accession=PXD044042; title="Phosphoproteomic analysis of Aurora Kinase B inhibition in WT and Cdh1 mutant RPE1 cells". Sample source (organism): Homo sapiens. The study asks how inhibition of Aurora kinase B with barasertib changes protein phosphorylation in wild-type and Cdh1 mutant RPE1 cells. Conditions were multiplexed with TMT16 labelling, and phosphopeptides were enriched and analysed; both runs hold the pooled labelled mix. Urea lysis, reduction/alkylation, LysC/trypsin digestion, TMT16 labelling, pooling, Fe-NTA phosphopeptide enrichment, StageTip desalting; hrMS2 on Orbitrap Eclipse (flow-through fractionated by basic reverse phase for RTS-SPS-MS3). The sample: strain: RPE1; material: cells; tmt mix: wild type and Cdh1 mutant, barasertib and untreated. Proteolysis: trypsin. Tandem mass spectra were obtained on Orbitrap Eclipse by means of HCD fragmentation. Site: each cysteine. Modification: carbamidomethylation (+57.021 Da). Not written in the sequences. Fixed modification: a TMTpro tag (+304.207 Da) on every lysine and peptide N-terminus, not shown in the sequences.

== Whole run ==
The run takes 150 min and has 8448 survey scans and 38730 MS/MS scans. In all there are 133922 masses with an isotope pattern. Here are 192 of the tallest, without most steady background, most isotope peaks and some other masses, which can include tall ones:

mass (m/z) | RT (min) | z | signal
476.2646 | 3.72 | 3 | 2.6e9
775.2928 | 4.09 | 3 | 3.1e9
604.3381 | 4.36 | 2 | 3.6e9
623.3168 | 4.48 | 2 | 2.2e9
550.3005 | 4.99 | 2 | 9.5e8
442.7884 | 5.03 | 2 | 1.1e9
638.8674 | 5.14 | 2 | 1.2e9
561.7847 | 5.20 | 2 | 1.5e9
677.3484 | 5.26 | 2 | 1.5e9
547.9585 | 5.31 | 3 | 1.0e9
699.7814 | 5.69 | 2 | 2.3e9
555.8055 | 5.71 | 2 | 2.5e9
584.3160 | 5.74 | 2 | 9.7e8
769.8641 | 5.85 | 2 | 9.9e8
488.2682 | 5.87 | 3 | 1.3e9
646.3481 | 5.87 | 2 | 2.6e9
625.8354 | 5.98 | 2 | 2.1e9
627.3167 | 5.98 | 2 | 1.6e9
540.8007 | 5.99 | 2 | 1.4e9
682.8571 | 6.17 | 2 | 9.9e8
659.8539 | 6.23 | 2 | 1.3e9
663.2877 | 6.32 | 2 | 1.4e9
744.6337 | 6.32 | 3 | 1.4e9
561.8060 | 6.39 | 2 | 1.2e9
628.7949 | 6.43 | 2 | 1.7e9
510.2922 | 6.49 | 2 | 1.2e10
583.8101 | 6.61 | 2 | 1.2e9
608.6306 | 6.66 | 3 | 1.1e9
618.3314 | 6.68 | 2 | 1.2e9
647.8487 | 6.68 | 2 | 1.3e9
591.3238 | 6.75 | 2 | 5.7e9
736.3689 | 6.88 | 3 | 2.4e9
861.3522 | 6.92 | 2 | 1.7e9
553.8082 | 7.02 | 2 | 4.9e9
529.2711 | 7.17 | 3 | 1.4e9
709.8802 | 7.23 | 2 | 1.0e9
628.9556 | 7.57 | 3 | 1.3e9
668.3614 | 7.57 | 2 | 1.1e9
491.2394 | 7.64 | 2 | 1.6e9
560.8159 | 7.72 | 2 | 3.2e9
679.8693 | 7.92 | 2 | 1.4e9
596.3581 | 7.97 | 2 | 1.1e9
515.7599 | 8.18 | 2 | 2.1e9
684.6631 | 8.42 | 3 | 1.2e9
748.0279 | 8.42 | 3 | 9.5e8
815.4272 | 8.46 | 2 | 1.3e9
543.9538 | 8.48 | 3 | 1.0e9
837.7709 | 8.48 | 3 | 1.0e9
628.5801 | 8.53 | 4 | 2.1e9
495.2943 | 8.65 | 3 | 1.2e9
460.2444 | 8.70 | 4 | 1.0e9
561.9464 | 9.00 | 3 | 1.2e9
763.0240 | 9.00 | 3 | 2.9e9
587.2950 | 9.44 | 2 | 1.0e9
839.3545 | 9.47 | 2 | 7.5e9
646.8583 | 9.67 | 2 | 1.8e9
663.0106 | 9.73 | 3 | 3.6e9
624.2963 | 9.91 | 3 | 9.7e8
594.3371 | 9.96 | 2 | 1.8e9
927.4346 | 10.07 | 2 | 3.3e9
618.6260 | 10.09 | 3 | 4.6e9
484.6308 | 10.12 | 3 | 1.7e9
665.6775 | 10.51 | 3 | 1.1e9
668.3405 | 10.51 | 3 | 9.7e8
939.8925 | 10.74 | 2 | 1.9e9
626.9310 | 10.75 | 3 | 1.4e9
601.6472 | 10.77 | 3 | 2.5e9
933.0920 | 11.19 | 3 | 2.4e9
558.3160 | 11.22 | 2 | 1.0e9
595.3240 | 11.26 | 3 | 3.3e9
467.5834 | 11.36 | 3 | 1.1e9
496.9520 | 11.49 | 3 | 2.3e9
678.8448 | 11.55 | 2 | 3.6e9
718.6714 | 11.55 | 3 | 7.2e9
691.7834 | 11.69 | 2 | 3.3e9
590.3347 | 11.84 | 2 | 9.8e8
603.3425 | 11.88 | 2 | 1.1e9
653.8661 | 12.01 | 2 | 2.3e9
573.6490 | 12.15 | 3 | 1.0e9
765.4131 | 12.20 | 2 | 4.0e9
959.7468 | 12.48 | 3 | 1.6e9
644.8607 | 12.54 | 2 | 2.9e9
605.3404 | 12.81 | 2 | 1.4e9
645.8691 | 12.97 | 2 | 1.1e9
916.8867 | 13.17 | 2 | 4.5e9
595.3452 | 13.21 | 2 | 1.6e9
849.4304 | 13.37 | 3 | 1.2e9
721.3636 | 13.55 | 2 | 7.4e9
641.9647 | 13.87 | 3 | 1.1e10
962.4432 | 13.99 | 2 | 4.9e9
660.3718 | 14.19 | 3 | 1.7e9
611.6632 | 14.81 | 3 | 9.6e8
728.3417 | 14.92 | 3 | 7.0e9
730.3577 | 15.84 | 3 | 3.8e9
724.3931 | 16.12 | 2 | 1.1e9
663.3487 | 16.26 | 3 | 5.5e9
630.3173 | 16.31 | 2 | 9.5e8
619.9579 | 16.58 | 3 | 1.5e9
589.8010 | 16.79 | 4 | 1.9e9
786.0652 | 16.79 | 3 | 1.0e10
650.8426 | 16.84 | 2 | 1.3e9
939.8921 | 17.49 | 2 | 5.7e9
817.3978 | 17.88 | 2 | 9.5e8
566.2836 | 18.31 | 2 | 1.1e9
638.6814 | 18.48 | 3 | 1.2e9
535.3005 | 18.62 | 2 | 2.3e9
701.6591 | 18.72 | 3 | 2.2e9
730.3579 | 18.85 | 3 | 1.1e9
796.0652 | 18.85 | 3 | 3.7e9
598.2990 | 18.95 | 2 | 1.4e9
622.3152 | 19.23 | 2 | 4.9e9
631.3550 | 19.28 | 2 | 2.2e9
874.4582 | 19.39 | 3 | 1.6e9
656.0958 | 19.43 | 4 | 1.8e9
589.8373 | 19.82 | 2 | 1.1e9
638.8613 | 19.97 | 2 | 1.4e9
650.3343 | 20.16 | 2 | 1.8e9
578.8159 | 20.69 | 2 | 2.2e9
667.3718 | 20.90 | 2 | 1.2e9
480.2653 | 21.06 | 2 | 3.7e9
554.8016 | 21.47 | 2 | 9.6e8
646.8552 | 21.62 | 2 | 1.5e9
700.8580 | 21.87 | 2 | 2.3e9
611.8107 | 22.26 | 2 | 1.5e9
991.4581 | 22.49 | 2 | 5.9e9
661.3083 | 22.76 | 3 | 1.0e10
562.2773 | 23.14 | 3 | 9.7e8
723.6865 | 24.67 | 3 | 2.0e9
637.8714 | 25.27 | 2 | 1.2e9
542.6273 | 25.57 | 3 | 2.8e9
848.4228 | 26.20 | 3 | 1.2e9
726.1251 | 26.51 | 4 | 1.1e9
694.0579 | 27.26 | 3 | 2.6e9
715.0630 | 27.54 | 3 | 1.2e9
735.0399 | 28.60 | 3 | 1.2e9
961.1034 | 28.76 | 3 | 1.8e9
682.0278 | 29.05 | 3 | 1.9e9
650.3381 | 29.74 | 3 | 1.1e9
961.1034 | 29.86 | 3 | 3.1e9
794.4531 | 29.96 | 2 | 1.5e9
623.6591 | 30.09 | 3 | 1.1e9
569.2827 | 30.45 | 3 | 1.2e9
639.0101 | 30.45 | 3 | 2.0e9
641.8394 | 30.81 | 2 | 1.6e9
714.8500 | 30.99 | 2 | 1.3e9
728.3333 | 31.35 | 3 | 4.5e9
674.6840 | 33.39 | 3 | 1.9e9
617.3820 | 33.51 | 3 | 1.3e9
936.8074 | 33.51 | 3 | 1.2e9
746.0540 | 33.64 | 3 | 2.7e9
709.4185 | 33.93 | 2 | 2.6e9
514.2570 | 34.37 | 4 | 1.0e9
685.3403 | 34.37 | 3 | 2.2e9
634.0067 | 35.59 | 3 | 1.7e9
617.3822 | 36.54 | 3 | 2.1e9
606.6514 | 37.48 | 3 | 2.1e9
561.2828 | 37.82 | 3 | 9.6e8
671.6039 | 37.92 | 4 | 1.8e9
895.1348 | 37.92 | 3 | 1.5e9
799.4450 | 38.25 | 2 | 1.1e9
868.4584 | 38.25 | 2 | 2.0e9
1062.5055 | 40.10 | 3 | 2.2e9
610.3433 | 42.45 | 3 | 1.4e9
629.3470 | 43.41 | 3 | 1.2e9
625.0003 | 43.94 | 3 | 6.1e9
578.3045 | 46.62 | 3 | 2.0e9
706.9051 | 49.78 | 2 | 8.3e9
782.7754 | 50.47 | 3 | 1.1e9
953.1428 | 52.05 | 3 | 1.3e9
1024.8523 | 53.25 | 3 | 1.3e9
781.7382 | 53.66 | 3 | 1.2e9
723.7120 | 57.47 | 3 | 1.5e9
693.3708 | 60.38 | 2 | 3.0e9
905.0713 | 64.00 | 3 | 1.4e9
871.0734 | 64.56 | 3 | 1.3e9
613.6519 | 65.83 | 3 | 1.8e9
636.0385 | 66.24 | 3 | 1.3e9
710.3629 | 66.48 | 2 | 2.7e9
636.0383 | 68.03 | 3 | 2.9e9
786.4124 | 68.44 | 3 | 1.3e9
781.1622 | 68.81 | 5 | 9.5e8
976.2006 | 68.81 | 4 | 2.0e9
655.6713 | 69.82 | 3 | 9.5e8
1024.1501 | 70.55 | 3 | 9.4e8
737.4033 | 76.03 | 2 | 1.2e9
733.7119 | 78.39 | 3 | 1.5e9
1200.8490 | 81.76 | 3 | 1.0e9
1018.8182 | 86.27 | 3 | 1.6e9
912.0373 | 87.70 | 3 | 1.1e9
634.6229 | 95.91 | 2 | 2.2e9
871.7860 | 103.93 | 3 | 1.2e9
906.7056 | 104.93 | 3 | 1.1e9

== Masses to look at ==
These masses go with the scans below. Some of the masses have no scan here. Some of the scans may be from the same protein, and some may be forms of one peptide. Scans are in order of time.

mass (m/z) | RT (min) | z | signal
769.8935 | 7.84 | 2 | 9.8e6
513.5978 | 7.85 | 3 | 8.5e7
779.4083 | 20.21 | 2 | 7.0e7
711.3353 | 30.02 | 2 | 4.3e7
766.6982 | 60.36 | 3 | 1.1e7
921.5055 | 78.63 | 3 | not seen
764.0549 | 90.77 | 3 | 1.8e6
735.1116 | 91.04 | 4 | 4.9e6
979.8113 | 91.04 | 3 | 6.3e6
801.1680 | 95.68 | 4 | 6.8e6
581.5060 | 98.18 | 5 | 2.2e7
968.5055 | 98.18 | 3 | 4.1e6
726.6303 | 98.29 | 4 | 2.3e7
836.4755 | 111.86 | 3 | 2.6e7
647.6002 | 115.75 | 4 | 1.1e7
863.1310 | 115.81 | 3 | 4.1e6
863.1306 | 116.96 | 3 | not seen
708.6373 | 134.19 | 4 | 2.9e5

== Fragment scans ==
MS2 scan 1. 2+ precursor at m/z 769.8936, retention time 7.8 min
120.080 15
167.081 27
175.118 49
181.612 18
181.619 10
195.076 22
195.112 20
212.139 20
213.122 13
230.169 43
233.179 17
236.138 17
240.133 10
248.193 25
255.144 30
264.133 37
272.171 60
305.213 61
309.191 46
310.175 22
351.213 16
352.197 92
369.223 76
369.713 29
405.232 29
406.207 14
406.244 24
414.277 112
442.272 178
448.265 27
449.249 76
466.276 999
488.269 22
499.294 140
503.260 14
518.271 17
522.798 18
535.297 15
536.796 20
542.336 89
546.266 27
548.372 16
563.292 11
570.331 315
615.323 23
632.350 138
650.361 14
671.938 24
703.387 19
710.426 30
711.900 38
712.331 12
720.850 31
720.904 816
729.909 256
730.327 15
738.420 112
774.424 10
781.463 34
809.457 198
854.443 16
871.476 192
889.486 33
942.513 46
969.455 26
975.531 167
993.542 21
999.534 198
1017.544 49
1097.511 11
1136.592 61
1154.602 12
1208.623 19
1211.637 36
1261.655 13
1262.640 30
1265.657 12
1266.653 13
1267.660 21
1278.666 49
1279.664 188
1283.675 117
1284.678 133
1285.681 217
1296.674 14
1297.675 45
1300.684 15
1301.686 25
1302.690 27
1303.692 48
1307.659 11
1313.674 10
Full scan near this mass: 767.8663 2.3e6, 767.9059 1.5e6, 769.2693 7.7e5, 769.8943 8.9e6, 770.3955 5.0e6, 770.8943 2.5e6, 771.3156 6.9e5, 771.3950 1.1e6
Fragment assignments: y1 175.118 | int. PP 195.112 | int. APA 240.133 | y2-17 255.144 | y2 272.171 | cleaved tag 305.213 | y3-18 351.213 | y3-17 352.197 | y3 369.223 | b6^2 405.232 | a1 414.277 | b1 442.272 | y4-18 448.265 | y4-17 449.249 | y4 466.276 | b8-98^2 488.269 | b2 499.294 | y5-98 535.297 | b9-98^2 536.796 | a3 542.336 | b3 570.331 | y6-98 632.350 | y7-98 703.387 | a5 710.426 | precursor-98^2 720.904 | y6 730.327 | b5 738.420 | y8-98 774.424 | a6 781.463 | b6 809.457 | y9-98 871.476 | y10-98 942.513 | y9 969.455 | b8-98 975.531 | y11-98 999.534 | y11 1097.511
ID: HGAPAAPS(ph)PPPR 0.99

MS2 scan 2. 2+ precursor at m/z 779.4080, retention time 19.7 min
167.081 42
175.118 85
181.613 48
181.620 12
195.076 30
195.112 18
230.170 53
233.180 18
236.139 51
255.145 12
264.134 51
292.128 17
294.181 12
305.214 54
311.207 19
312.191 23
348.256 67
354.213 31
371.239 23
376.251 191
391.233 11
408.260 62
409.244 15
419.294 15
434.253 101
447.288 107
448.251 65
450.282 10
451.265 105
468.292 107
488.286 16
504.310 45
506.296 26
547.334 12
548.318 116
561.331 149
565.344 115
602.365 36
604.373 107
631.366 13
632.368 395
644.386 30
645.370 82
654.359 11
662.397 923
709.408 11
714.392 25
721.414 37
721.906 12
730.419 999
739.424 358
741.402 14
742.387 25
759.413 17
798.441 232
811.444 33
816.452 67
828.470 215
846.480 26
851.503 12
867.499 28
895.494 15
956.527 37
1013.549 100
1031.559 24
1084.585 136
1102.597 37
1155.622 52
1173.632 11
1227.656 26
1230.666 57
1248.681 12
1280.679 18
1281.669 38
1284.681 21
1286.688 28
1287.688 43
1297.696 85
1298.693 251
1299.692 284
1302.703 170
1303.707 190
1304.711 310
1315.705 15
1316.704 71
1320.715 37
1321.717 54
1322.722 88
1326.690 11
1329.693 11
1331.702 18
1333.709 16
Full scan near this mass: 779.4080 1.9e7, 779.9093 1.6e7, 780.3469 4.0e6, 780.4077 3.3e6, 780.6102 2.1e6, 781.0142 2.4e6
Fragment assignments: y1 175.118 | int. PP 195.112 | int. PPV 294.181 | cleaved tag 305.214 | a1 348.256 | y3-17 354.213 | y3 371.239 | b1 376.251 | int. PPPV 391.233 | a2 419.294 | b2 447.288 | y4-18 450.282 | y4-17 451.265 | y4 468.292 | int. PPPPV 488.286 | b3 504.310 | y5-17 548.318 | b4 561.331 | y5 565.344 | a5 604.373 | b5 632.368 | y6-17 645.370 | y6 662.397 | precursor-98^2 730.419 | b7-98 798.441 | y8-98 828.470 | b8-98 895.494 | y10-98 956.527 | y11-98 1013.549 | y12-98 1084.585
ID: AAGGAPS(ph)PPPPVR 0.99

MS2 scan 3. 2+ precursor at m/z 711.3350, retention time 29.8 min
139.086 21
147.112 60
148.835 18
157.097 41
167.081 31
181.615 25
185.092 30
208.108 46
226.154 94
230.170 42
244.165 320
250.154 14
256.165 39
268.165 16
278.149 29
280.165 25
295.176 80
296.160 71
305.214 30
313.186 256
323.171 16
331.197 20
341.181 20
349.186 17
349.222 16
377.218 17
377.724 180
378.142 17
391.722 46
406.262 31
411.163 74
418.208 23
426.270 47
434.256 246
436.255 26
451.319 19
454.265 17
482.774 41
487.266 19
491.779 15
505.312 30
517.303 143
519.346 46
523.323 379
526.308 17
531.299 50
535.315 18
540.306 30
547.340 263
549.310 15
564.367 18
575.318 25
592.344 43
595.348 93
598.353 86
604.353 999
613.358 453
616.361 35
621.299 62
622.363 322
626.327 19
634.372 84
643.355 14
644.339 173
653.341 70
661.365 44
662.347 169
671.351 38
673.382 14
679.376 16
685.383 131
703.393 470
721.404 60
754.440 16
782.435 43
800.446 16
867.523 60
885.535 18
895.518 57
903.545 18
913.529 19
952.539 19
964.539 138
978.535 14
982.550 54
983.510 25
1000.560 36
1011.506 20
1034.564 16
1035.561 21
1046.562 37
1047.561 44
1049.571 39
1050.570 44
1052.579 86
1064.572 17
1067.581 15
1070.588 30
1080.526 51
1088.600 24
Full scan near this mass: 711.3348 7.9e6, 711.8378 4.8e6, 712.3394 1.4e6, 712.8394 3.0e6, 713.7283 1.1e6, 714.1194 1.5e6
Fragment assignments: none made
ID: not identified

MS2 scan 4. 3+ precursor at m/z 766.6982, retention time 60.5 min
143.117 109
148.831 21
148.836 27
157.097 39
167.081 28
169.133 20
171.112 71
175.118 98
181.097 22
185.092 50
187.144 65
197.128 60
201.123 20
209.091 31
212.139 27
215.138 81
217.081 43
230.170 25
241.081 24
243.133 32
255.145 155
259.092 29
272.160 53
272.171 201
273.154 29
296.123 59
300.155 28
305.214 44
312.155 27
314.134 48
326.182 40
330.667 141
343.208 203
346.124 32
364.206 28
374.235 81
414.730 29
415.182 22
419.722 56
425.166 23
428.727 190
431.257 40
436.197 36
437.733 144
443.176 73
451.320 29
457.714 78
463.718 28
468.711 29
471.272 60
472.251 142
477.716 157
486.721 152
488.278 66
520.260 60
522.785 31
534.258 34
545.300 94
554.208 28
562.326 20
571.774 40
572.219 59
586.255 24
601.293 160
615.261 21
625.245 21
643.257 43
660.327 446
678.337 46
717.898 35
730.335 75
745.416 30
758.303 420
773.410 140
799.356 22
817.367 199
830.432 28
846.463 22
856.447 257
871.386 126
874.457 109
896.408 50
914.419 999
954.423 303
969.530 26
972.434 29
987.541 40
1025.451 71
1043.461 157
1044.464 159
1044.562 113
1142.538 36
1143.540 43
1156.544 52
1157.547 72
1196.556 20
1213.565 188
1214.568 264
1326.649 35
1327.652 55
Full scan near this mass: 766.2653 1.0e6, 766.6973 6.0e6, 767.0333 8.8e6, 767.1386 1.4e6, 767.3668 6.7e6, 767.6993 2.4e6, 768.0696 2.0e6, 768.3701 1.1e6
Fragment assignments: int. LG-28 143.117 | int. PS-28 157.097 | int. PS-18 167.081 | int. LG 171.112 | y1 175.118 | int. PS 185.092 | int. LT-28 187.144 | int. LT-18 197.128 | int. LT 215.138 | int. SE 217.081 | int. EE-18 241.081 | int. LE 243.133 | y2-17 255.145 | int. EE 259.092 | int. TLG 272.160 | y2 272.171 | int. EPS-18 296.123 | int. GLE 300.155 | cleaved tag 305.214 | int. EPS 314.134 | y3-17 326.182 | y3 343.208 | int. SEE 346.124 | b2-98 431.257 | int. EPSE 443.176 | y8^2 457.714 | y4 472.251 | b3-98 488.278 | b4-98 545.300 | int. PSEEE 572.219 | b3 586.255 | y5 601.293 | int. PSEEEA 643.257 | b5-98 660.327 | y6 730.335 | b5 758.303 | b6-98 773.410 | y7-18 799.356 | y7 817.367 | b6 871.386 | b7-98 874.457 | y8-18 896.408 | y8 914.419 | b7-18 954.423 | b7 972.434 | b8-98 987.541 | y9-18 1025.451 | y9 1043.461 | y9 13C 1044.464 | b9-98 1044.562 | b9 1142.538 | b9 13C 1143.540 | y10 1156.544 | y10 13C 1157.547 | y11 1213.565 | y11 13C 1214.568 | y12 1326.649 | y12 13C 1327.652
ID: S(ph)GGGDLTLGLEPSEEEAPR 0.99

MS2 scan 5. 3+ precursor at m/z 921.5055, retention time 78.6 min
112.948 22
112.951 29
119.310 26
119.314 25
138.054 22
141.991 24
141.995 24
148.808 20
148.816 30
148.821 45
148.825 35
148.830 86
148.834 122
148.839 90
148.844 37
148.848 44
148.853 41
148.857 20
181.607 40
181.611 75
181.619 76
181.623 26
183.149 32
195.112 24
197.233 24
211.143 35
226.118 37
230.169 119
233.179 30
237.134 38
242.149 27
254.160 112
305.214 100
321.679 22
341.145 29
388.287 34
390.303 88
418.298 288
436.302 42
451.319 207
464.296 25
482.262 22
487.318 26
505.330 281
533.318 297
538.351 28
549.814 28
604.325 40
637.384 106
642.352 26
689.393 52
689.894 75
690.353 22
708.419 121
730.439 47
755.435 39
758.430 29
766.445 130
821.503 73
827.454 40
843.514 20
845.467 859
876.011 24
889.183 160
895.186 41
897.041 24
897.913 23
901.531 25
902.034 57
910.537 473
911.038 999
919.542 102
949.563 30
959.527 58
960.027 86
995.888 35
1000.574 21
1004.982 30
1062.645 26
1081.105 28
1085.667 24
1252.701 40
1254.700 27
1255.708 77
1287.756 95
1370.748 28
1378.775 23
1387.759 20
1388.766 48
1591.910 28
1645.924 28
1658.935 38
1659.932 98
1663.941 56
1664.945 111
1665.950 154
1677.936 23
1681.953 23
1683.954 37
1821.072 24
Fragment assignments: int. PGA 226.118 | int. GAL 242.149 | cleaved tag 305.214 | int. PQD 341.145 | a1 390.303 | b1 418.298 | y1 451.319 | int. PRPL 464.296 | b2-18 487.318 | b2 505.330 | b7^2 549.814 | y3 637.384 | b10-98^2 689.393 | b10-98^2 13C 689.894 | y4 708.419 | b4 730.439 | y5 821.503 | b5-18 827.454 | b5 845.467 | y15-98^2 910.537 | y15-98^2 13C 911.038 | y6 949.563 | y15^2 959.527 | y15^2 13C 960.027 | y7 1062.645 | y10 1287.756
ID: LSPQDPRPLS(ph)PGALQLAGEK 0.99

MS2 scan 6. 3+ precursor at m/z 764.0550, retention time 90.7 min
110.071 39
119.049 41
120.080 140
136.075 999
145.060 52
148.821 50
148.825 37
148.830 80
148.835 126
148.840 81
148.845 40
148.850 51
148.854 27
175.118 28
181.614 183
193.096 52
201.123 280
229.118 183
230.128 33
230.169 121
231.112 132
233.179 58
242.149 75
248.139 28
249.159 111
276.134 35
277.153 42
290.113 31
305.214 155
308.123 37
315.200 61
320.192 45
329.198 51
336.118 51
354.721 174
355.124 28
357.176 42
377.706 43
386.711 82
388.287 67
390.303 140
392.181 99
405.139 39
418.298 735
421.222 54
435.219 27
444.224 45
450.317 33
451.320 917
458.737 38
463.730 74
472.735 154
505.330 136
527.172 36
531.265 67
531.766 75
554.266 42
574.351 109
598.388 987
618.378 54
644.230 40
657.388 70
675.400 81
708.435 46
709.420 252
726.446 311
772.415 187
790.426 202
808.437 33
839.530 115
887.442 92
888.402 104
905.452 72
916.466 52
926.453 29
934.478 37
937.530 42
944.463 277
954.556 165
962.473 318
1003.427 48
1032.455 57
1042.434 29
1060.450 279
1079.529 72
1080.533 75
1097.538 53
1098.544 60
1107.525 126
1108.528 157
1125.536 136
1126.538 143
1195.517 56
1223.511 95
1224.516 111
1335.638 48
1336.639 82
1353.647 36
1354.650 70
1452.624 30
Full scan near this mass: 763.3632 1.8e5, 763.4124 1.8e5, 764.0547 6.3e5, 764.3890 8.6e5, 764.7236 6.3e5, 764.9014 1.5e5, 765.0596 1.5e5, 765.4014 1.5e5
Fragment assignments: imm(F) 120.080 | imm(Y) 136.075 | int. ID-28 201.123 | int. ID 229.118 | int. LQ 242.149 | int. QF-28 248.139 | int. YI-28 249.159 | int. QF 276.134 | int. YI 277.153 | cleaved tag 305.214 | int. DGY 336.118 | int. DLQ 357.176 | a1 390.303 | int. YID 392.181 | b1 418.298 | y1 451.320 | b2 505.330 | b3-98 574.351 | y2 598.388 | b4-98 675.400 | y3-18 708.435 | y3-17 709.420 | y3 726.446 | b5-98 790.426 | y4 839.530 | b5 888.402 | b6-98 905.452 | y5-17 937.530 | y5 954.556 | b7-98 962.473 | b6 1003.427 | a7 1032.455 | b7-18 1042.434 | b7 1060.450 | b8-98 1125.536 | b8-98 13C 1126.538 | a8 1195.517 | b8 1223.511 | b8 13C 1224.516 | b10-98 1353.647
ID: LSS(ph)TDDGYIDLQFK 0.75; LSST(ph)DDGYIDLQFK 0.25

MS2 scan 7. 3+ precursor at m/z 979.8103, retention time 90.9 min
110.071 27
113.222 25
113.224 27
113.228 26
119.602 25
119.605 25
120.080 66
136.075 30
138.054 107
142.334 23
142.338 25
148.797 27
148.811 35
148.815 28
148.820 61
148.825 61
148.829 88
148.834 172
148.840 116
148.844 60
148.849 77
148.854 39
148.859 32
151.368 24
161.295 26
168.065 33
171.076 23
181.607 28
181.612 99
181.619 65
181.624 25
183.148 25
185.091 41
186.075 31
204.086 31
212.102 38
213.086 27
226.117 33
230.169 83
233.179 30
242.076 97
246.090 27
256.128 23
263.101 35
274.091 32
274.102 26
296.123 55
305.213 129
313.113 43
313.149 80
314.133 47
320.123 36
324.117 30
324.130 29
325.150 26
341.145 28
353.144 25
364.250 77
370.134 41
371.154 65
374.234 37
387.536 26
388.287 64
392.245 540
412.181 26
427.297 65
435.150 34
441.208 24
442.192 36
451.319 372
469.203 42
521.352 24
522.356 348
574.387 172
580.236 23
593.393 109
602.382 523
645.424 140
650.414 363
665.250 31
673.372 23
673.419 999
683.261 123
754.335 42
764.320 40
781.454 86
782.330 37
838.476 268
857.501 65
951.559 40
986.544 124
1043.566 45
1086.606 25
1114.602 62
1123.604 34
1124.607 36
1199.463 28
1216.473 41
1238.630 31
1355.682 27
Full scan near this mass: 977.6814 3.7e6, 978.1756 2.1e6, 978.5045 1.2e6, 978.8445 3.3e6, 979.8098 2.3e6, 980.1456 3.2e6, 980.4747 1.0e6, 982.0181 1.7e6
Fragment assignments: imm(F) 120.080 | int. PS 185.091 | int. GMG 246.090 | int. APS 256.128 | int. FD 263.101 | int. SEG 274.102 | int. PSE-18 296.123 | cleaved tag 305.213 | int. PSE 314.133 | int. FDG 320.123 | a1 364.250 | int. PSEG 371.154 | b1 392.245 | int. FDGD 435.150 | int. PSEGA 442.192 | y1 451.319 | y2 522.356 | a3 574.387 | y3 593.393 | b3 602.382 | a4 645.424 | y4 650.414 | b4 673.419 | y5 781.454 | y6 838.476 | b6 857.501 | y7 951.559 | b7 986.544 | b8 1043.566 | a9 1086.606 | b9 1114.602 | y9 1123.604 | y9 13C 1124.607 | y10 1238.630 | b12-98 1355.682
ID: SPLAPSEGAGS(ph)DVFDGDLGMGAAK 0.99

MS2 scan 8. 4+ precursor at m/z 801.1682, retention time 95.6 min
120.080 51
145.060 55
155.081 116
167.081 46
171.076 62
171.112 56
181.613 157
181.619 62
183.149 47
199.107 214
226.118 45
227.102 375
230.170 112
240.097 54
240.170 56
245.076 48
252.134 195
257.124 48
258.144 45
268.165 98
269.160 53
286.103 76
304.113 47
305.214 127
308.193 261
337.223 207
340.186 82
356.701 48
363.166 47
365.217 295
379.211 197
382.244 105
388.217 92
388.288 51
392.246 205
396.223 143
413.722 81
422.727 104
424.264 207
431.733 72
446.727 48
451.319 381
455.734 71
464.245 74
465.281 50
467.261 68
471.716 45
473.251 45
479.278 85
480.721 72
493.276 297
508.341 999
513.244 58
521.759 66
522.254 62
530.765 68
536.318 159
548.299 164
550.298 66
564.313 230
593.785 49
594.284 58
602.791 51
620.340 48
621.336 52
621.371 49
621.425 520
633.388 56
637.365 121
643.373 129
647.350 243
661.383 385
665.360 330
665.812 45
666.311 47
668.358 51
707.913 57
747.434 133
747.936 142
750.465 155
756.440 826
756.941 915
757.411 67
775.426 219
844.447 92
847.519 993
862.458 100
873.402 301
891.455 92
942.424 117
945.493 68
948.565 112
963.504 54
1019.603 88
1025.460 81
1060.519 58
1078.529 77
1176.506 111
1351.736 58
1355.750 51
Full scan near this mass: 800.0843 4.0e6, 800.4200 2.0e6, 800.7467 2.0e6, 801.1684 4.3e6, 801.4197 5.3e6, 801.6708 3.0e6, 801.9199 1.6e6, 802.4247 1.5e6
Fragment assignments: int. SG 145.060 | int. PG 155.081 | int. GL 171.112 | int. TP 199.107 | int. PE 227.102 | int. PPG 252.134 | int. SGL 258.144 | int. PGL 268.165 | int. STD-18 286.103 | int. STD 304.113 | cleaved tag 305.214 | int. PEL 340.186 | int. LPPG 365.217 | b1 392.246 | int. PGLQ 396.223 | y5^2 424.264 | y1 451.319 | int. PGLQA 467.261 | b2 479.278 | int. PPGLQ 493.276 | y2 508.341 | b3-98 548.299 | int. PPGLQA 564.313 | y3 621.425 | b4-98 661.383 | y11^2 707.913 | y12-18^2 747.434 | y12-18^2 13C 747.936 | y4 750.465 | y12^2 756.440 | y12^2 13C 756.941 | b5-98 775.426 | y5 847.519 | b6-98 862.458 | b5 873.402 | b6-18 942.424 | y6 948.565 | b7-98 963.504 | y7 1019.603 | b8-98 1078.529 | b8 1176.506
ID: SSS(ph)LNSTDSGSGLLPPGLQATPELGK 0.95; SS(ph)SLNSTDSGSGLLPPGLQATPELGK 0.05

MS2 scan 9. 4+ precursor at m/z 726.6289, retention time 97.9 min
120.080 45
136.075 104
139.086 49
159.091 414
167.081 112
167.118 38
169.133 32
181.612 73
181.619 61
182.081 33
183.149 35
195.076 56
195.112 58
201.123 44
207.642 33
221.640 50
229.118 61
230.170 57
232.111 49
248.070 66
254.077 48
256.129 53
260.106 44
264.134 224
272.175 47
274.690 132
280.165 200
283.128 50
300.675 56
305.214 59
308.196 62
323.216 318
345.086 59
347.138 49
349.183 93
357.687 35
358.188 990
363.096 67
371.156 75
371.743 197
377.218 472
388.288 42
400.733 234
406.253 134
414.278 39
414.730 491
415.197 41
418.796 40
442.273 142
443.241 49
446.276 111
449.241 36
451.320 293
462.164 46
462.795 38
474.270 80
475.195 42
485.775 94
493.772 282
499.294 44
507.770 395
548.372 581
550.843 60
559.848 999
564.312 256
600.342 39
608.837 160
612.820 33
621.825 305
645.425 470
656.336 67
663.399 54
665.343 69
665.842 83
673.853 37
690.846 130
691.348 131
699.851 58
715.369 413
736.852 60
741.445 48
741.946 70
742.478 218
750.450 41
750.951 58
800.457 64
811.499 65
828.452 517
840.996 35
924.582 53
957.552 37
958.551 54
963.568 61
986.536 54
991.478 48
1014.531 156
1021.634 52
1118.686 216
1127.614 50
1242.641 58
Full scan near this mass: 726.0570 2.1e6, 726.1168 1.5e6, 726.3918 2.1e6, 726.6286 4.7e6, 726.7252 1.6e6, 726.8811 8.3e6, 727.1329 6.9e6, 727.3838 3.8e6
Fragment assignments: imm(W) 159.091 | int. PP-28 167.118 | int. PP 195.112 | int. DL-28 201.123 | b1^2 221.640 | int. DL 229.118 | int. CV-28 232.111 | int. SC 248.070 | int. CV 260.106 | y2^2 274.690 | b3^2 300.675 | cleaved tag 305.214 | int. PPL 308.196 | y3^2 323.216 | int. DSC-18 345.086 | int. SCV 347.138 | b4-18^2 349.183 | b4^2 358.188 | int. DSC 363.096 | y4^2 371.743 | y5-98^2 406.253 | a1 414.278 | b5^2 414.730 | int. DLW 415.197 | b1 442.273 | y1 451.320 | int. DSCV 462.164 | y6-98^2 462.795 | int. PPLS(ph) 475.195 | b2 499.294 | b6^2 507.770 | y2 548.372 | y8-98^2 559.848 | b7^2 564.312 | b3 600.342 | y8^2 608.837 | b8-18^2 612.820 | b8^2 621.825 | y3 645.425 | b9-18^2 656.336 | b9^2 665.343 | b9^2 13C 665.842 | b4 715.369 | y4 742.478 | a5 800.457 | y5-98 811.499 | b5 828.452 | y6-98 924.582 | a6 986.536 | b6 1014.531 | y7-98 1021.634 | y8-98 1118.686 | b7 1127.614 | b8 1242.641
ID: HGTDLWLDSCVVPPLS(ph)PPPK 0.99

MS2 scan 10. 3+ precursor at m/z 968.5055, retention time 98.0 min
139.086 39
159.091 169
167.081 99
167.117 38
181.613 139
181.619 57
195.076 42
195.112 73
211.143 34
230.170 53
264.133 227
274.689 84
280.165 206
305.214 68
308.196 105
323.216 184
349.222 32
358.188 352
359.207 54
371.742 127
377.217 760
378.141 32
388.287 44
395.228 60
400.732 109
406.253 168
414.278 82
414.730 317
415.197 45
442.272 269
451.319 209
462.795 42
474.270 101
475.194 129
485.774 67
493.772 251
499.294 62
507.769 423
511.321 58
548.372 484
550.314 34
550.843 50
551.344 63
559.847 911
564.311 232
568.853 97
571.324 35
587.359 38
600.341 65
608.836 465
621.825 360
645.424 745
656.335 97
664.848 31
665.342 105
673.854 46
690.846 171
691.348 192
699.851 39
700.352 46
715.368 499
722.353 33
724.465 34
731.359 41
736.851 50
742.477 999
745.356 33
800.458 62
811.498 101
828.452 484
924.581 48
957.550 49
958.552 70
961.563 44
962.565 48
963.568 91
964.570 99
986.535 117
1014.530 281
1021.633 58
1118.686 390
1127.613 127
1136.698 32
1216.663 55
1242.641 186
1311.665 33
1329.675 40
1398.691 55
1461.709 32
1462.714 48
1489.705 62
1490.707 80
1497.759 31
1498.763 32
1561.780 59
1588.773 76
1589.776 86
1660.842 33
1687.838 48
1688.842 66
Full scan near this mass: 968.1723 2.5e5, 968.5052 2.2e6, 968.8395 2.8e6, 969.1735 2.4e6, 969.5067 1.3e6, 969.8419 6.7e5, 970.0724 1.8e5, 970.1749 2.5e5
The same neutral mass as scan 9, in a different charge state and at about the same time. Shared peaks include that scan's y1, y2, y2^2, y3, y3^2, y4, y4^2 and y8^2.
Fragment assignments: imm(W) 159.091 | int. PP-28 167.117 | int. PP 195.112 | int. PL 211.143 | y2^2 274.689 | cleaved tag 305.214 | int. PPL 308.196 | y3^2 323.216 | b4^2 358.188 | y4^2 371.742 | int. PLS(ph) 378.141 | y5-98^2 406.253 | a1 414.278 | b5^2 414.730 | int. DLW 415.197 | b1 442.272 | y1 451.319 | y6-98^2 462.795 | int. PPLS(ph) 475.194 | b2 499.294 | b6^2 507.769 | y7-98^2 511.321 | y2 548.372 | y8-98^2 559.847 | b7^2 564.311 | b3 600.341 | y8^2 608.836 | b8^2 621.825 | y3 645.424 | b9-18^2 656.335 | b9^2 665.342 | b4 715.368 | y4-18 724.465 | y4 742.477 | b10^2 745.356 | a5 800.458 | y5-98 811.498 | b5 828.452 | y6-98 924.581 | a6 986.535 | b6 1014.530 | y7-98 1021.633 | y8-98 1118.686 | b7 1127.613 | y8 1216.663 | b8 1242.641 | b9-18 1311.665 | b9 1329.675 | a10 1461.709 | a10 13C 1462.714 | b10 1489.705 | b10 13C 1490.707 | b11 1588.773 | b11 13C 1589.776 | b12 1687.838 | b12 13C 1688.842
ID: HGTDLWLDSCVVPPLS(ph)PPPK 0.99

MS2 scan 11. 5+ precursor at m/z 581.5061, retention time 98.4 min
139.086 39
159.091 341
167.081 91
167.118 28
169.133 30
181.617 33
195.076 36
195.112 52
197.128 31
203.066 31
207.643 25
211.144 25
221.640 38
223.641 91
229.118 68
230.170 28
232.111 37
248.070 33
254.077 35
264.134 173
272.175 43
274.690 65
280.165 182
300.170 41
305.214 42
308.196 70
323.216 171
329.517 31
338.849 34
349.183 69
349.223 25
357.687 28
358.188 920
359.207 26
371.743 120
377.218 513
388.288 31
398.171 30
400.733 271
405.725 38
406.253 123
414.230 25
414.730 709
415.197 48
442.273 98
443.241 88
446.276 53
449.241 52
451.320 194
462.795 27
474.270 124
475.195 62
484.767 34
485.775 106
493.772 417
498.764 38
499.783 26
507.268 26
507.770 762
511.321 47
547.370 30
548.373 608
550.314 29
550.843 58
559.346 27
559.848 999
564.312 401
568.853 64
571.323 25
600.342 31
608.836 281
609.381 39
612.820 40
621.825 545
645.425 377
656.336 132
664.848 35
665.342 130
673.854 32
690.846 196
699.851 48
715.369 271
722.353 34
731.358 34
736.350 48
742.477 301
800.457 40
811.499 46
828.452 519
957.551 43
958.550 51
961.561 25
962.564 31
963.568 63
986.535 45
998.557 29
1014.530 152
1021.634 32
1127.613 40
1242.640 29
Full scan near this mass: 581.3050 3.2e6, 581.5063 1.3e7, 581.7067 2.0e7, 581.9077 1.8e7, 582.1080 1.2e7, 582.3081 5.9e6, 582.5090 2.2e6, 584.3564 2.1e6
The same neutral mass as scan 10, at another charge and at about the same time. Shared peaks include scan 10's y1, y2, y2^2, y3, y3^2, y4, y4^2 and y8^2.
Fragment assignments: imm(W) 159.091 | int. PP-28 167.118 | int. VP-28 169.133 | int. PP 195.112 | int. VP 197.128 | int. DS 203.066 | int. PL 211.144 | b1^2 221.640 | int. DL 229.118 | int. SC 248.070 | int. LW-28 272.175 | y2^2 274.690 | int. LW 300.170 | cleaved tag 305.214 | int. PPL 308.196 | y3^2 323.216 | b4-18^2 349.183 | b4^2 358.188 | y4^2 371.743 | b5-18^2 405.725 | y5-98^2 406.253 | b5^2 414.730 | int. DLW 415.197 | b1 442.273 | y1 451.320 | y6-98^2 462.795 | int. PPLS(ph) 475.195 | b6-18^2 498.764 | b6^2 507.770 | y7-98^2 511.321 | y2 548.373 | y8-98^2 559.848 | b7^2 564.312 | b3 600.342 | y8^2 608.836 | y9-98^2 609.381 | b8-18^2 612.820 | b8^2 621.825 | y3 645.425 | b9-18^2 656.336 | b9^2 665.342 | b4 715.369 | b10-18^2 736.350 | y4 742.477 | a5 800.457 | y5-98 811.499 | b5 828.452 | a6 986.535 | b6 1014.530 | y7-98 1021.634 | b7 1127.613 | b8 1242.640
ID: HGTDLWLDSCVVPPLS(ph)PPPK 0.99

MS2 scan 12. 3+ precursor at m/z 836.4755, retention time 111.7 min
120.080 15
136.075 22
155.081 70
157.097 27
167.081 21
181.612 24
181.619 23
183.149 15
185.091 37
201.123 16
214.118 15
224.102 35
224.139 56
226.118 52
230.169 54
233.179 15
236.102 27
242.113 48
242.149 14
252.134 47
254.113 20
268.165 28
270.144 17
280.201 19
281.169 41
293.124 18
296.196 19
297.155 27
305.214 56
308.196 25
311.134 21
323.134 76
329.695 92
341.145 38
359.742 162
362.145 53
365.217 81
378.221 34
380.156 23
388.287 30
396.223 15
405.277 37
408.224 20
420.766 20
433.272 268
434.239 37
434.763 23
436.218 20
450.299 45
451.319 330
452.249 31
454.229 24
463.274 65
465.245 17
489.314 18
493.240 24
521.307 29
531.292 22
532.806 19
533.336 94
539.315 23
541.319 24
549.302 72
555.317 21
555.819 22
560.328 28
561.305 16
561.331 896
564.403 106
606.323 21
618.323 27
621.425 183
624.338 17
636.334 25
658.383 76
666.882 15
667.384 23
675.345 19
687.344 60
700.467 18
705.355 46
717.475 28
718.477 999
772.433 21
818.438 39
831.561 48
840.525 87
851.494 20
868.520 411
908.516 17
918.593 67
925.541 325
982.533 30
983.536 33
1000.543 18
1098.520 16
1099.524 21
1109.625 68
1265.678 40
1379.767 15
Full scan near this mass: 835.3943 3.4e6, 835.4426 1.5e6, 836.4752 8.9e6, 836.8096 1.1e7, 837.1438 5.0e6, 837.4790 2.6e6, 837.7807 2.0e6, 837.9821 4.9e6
Fragment assignments: int. GP 155.081 | int. PS-28 157.097 | int. PS-18 167.081 | int. PS 185.091 | int. LS 201.123 | int. GPS-18 224.102 | int. QP 226.118 | int. GPS 242.113 | int. PLG 268.165 | cleaved tag 305.214 | int. PPL 308.196 | y4^2 359.742 | int. PPLG 365.217 | a1 405.277 | b1 433.272 | y1 451.319 | int. PLGPS 452.249 | a2 533.336 | int. PPLGPS 549.302 | b2 561.331 | y2 564.403 | y3 621.425 | b3 658.383 | y4-18 700.467 | y4 718.477 | y5 831.561 | a5 840.525 | b5-17 851.494 | b5 868.520 | b6-17 908.516 | y6 918.593 | b6 925.541 | b8 1109.625 | b10-98 1265.678
ID: QQPPLGPSSS(ph)LLSLPGLK 0.55; QQPPLGPSS(ph)SLLSLPGLK 0.40

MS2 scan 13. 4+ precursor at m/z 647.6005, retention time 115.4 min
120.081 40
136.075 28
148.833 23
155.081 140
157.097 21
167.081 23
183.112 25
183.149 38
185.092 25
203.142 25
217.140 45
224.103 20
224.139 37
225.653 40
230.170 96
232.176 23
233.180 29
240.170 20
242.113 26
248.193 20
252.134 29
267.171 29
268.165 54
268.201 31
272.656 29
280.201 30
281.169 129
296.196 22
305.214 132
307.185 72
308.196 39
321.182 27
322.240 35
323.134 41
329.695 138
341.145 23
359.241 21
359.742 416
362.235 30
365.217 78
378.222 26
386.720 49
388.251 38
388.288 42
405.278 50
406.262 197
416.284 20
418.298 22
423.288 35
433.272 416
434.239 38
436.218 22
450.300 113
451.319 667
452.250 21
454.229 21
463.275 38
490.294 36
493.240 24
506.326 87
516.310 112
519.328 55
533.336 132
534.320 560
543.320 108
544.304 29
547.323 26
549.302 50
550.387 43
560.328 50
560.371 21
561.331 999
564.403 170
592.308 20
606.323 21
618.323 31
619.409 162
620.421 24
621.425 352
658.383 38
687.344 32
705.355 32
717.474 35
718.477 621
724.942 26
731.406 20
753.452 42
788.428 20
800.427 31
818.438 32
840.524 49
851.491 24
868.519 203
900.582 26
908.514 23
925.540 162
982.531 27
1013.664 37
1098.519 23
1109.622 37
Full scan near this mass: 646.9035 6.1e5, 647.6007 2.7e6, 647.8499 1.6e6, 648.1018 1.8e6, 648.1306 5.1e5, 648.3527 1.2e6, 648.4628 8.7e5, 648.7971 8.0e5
Fragment assignments: int. GP 155.081 | int. PS-28 157.097 | int. PS-18 167.081 | int. PS 185.092 | int. GPS-18 224.103 | int. GPS 242.113 | int. PLG 268.165 | cleaved tag 305.214 | int. PPL 308.196 | y4^2 359.742 | int. PPLG 365.217 | a1 405.278 | y5^2 416.284 | b1 433.272 | y1 451.319 | int. PLGPS 452.250 | a2 533.336 | b2-18 543.320 | b2-17 544.304 | y7-18^2 547.323 | int. PPLGPS 549.302 | b2 561.331 | y2 564.403 | y3 621.425 | b3 658.383 | y4 718.477 | a5 840.524 | b5-17 851.491 | b5 868.519 | y6-98 900.582 | b6-17 908.514 | b6 925.540 | y7-98 1013.664 | b8 1109.622
ID: QQPPLGPSSS(ph)LLS(ph)LPGLK 0.35; QQPPLGPSS(ph)SLLS(ph)LPGLK 0.35; QQPPLGPSS(ph)S(ph)LLSLPGLK 0.15; QQPPLGPS(ph)SSLLS(ph)LPGLK 0.05

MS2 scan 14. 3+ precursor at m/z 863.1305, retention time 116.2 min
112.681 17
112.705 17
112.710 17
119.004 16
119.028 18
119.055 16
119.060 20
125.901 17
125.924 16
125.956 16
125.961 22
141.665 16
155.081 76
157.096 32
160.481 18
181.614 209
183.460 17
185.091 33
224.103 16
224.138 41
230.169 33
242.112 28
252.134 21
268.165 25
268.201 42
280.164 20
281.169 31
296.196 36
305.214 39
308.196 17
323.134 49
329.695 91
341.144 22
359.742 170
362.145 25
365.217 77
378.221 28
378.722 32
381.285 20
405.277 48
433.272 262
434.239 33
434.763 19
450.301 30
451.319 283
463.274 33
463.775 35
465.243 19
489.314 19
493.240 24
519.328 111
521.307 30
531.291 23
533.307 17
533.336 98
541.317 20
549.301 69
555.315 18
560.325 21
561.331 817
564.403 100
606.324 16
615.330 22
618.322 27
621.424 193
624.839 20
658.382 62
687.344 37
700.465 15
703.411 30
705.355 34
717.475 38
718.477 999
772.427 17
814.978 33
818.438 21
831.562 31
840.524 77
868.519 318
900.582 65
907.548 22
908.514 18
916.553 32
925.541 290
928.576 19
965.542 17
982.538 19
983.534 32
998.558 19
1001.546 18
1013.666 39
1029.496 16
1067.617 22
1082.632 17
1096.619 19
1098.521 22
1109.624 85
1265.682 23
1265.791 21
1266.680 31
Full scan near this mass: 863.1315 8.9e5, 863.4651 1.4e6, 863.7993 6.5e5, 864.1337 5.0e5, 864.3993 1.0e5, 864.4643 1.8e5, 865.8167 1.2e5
Fragment assignments: int. GP 155.081 | int. PS-28 157.096 | int. PS 185.091 | int. GPS-18 224.103 | int. GPS 242.112 | int. PLG 268.165 | cleaved tag 305.214 | int. PPL 308.196 | y4^2 359.742 | int. PPLG 365.217 | a1 405.277 | b1 433.272 | y1 451.319 | a2 533.336 | int. PPLGPS 549.301 | b2 561.331 | y2 564.403 | y3 621.424 | b3 658.382 | y4-18 700.465 | y4 718.477 | y5 831.562 | a5 840.524 | b5 868.519 | y6-98 900.582 | b6-17 908.514 | b6 925.541 | y6 998.558 | y7-98 1013.666 | b8 1109.624 | b10-98 1265.682 | b10-98 13C 1266.680
ID: QQPPLGPSSS(ph)LLS(ph)LPGLK 0.55; QQPPLGPSS(ph)SLLS(ph)LPGLK 0.40

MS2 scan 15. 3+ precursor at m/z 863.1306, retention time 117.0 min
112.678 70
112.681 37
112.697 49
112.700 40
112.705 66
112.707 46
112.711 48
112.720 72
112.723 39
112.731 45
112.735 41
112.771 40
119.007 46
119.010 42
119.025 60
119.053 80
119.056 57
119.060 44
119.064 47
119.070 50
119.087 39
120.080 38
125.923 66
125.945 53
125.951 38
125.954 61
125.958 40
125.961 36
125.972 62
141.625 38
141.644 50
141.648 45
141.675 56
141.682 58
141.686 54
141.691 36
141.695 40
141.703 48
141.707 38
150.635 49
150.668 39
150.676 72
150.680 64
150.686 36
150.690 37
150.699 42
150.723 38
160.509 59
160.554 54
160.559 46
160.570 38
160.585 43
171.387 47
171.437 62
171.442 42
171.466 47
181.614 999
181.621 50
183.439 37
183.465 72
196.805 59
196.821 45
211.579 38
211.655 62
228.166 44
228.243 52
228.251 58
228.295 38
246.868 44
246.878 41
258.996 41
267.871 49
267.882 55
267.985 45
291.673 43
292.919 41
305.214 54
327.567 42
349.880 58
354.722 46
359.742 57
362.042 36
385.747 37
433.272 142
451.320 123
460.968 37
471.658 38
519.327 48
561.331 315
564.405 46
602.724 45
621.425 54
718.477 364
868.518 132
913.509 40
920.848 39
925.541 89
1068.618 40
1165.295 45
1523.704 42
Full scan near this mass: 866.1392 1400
Fragment assignments: cleaved tag 305.214 | y4^2 359.742 | b1 433.272 | y1 451.320 | b2 561.331 | y2 564.405 | y3 621.425 | y4 718.477 | b5 868.518 | b6 925.541
ID: QQPPLGPSS(ph)S(ph)LLSLPGLK 0.20; QQPPLGPSS(ph)SLLS(ph)LPGLK 0.15; QQPPLGPSSS(ph)LLS(ph)LPGLK 0.15; QQPPLGPS(ph)S(ph)SLLSLPGLK 0.15; other 0.35

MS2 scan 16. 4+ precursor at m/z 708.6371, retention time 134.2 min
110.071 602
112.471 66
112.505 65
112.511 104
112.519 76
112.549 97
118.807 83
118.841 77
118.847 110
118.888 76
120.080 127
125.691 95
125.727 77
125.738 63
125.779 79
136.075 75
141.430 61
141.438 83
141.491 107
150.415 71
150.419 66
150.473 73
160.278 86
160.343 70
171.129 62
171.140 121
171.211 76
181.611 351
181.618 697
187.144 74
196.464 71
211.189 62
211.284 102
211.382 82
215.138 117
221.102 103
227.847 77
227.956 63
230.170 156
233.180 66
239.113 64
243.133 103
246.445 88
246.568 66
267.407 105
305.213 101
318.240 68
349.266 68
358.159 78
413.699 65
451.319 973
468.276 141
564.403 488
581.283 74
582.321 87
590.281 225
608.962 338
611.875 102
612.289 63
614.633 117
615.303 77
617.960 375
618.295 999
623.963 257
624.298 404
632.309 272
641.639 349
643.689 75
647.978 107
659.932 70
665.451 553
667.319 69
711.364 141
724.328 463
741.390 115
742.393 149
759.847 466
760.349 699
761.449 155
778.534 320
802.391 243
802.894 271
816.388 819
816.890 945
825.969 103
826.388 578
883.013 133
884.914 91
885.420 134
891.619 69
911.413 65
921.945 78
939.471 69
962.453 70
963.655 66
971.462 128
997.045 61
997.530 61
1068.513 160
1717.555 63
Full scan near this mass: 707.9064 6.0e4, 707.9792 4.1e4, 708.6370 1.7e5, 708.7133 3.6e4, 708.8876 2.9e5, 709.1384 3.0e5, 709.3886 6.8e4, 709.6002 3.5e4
Fragment assignments: imm(H) 110.071 | imm(Y) 136.075 | cleaved tag 305.213 | int. EDL 358.159 | y1 451.319 | b1 468.276 | y2 564.403 | b2 582.321 | y3 665.451 | b3 711.364 | y11^2 761.449 | y4 778.534 | y12^2 825.969 | b4 826.388 | b12^2 884.914 | b12^2 13C 885.420 | y5 891.619 | b5 939.471 | b14-17^2 962.453 | b6 1068.513
ID: YNEDLELEDAIHTAILTLK plus a sodium ion in place of a proton (+21.982 Da), site not determined 0.90

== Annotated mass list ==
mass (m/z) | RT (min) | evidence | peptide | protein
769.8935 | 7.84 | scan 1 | HGAPAAPS(ph)PPPR | TBC1D10B
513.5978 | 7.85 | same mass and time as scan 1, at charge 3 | HGAPAAPS(ph)PPPR | TBC1D10B
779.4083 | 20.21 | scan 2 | AAGGAPS(ph)PPPPVR | TBC1D10B
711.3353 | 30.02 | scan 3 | unassigned | -
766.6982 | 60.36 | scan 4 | S(ph)GGGDLTLGLEPSEEEAPR | ERBB2
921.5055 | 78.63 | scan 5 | LSPQDPRPLS(ph)PGALQLAGEK | DOT1L
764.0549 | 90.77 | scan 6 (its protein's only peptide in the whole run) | LSS(ph)TDDGYIDLQFK (site uncertain) | TMEM230 (rests on one peptide)
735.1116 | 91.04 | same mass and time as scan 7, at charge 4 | SPLAPSEGAGS(ph)DVFDGDLGMGAAK | ERBB2
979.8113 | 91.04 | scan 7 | SPLAPSEGAGS(ph)DVFDGDLGMGAAK | ERBB2
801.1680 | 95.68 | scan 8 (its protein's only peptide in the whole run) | SSS(ph)LNSTDSGSGLLPPGLQATPELGK (site uncertain) | TECPR2 (rests on one peptide)
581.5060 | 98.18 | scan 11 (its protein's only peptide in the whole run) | HGTDLWLDSCVVPPLS(ph)PPPK | ARFGAP3 (rests on one peptide)
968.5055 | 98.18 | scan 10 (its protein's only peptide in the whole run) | HGTDLWLDSCVVPPLS(ph)PPPK | ARFGAP3 (rests on one peptide)
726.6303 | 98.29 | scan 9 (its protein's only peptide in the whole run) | HGTDLWLDSCVVPPLS(ph)PPPK | ARFGAP3 (rests on one peptide)
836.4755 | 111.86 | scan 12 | QQPPLGPSSS(ph)LLSLPGLK (site uncertain) | TBC1D10B
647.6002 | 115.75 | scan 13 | QQPPLGPSSS(ph)LLS(ph)LPGLK (site uncertain) | TBC1D10B
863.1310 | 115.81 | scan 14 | QQPPLGPSSS(ph)LLS(ph)LPGLK (site uncertain) | TBC1D10B
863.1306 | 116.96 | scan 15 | QQPPLGPSS(ph)S(ph)LLSLPGLK (only a guess) | TBC1D10B, if the peptide is right
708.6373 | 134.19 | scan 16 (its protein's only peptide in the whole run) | YNEDLELEDAIHTAILTLK plus a sodium ion in place of a proton (+21.982 Da), site not determined | PSMA2 (rests on one peptide)

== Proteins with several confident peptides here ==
- Scans 1, 2, 12, 13 and 14: 3 peptides of TBC1 domain family member 10B (TBC1D10B, Q4KMP7). These scans cover residues 15-26, 649-666 and 672-684 of its 808 residues. Scan 15 may belong here too.
- Scans 4 and 7: 2 peptides of Receptor tyrosine-protein kinase erbB-2 (ERBB2, P04626). These scans cover residues 1054-1096 of its 1255 residues.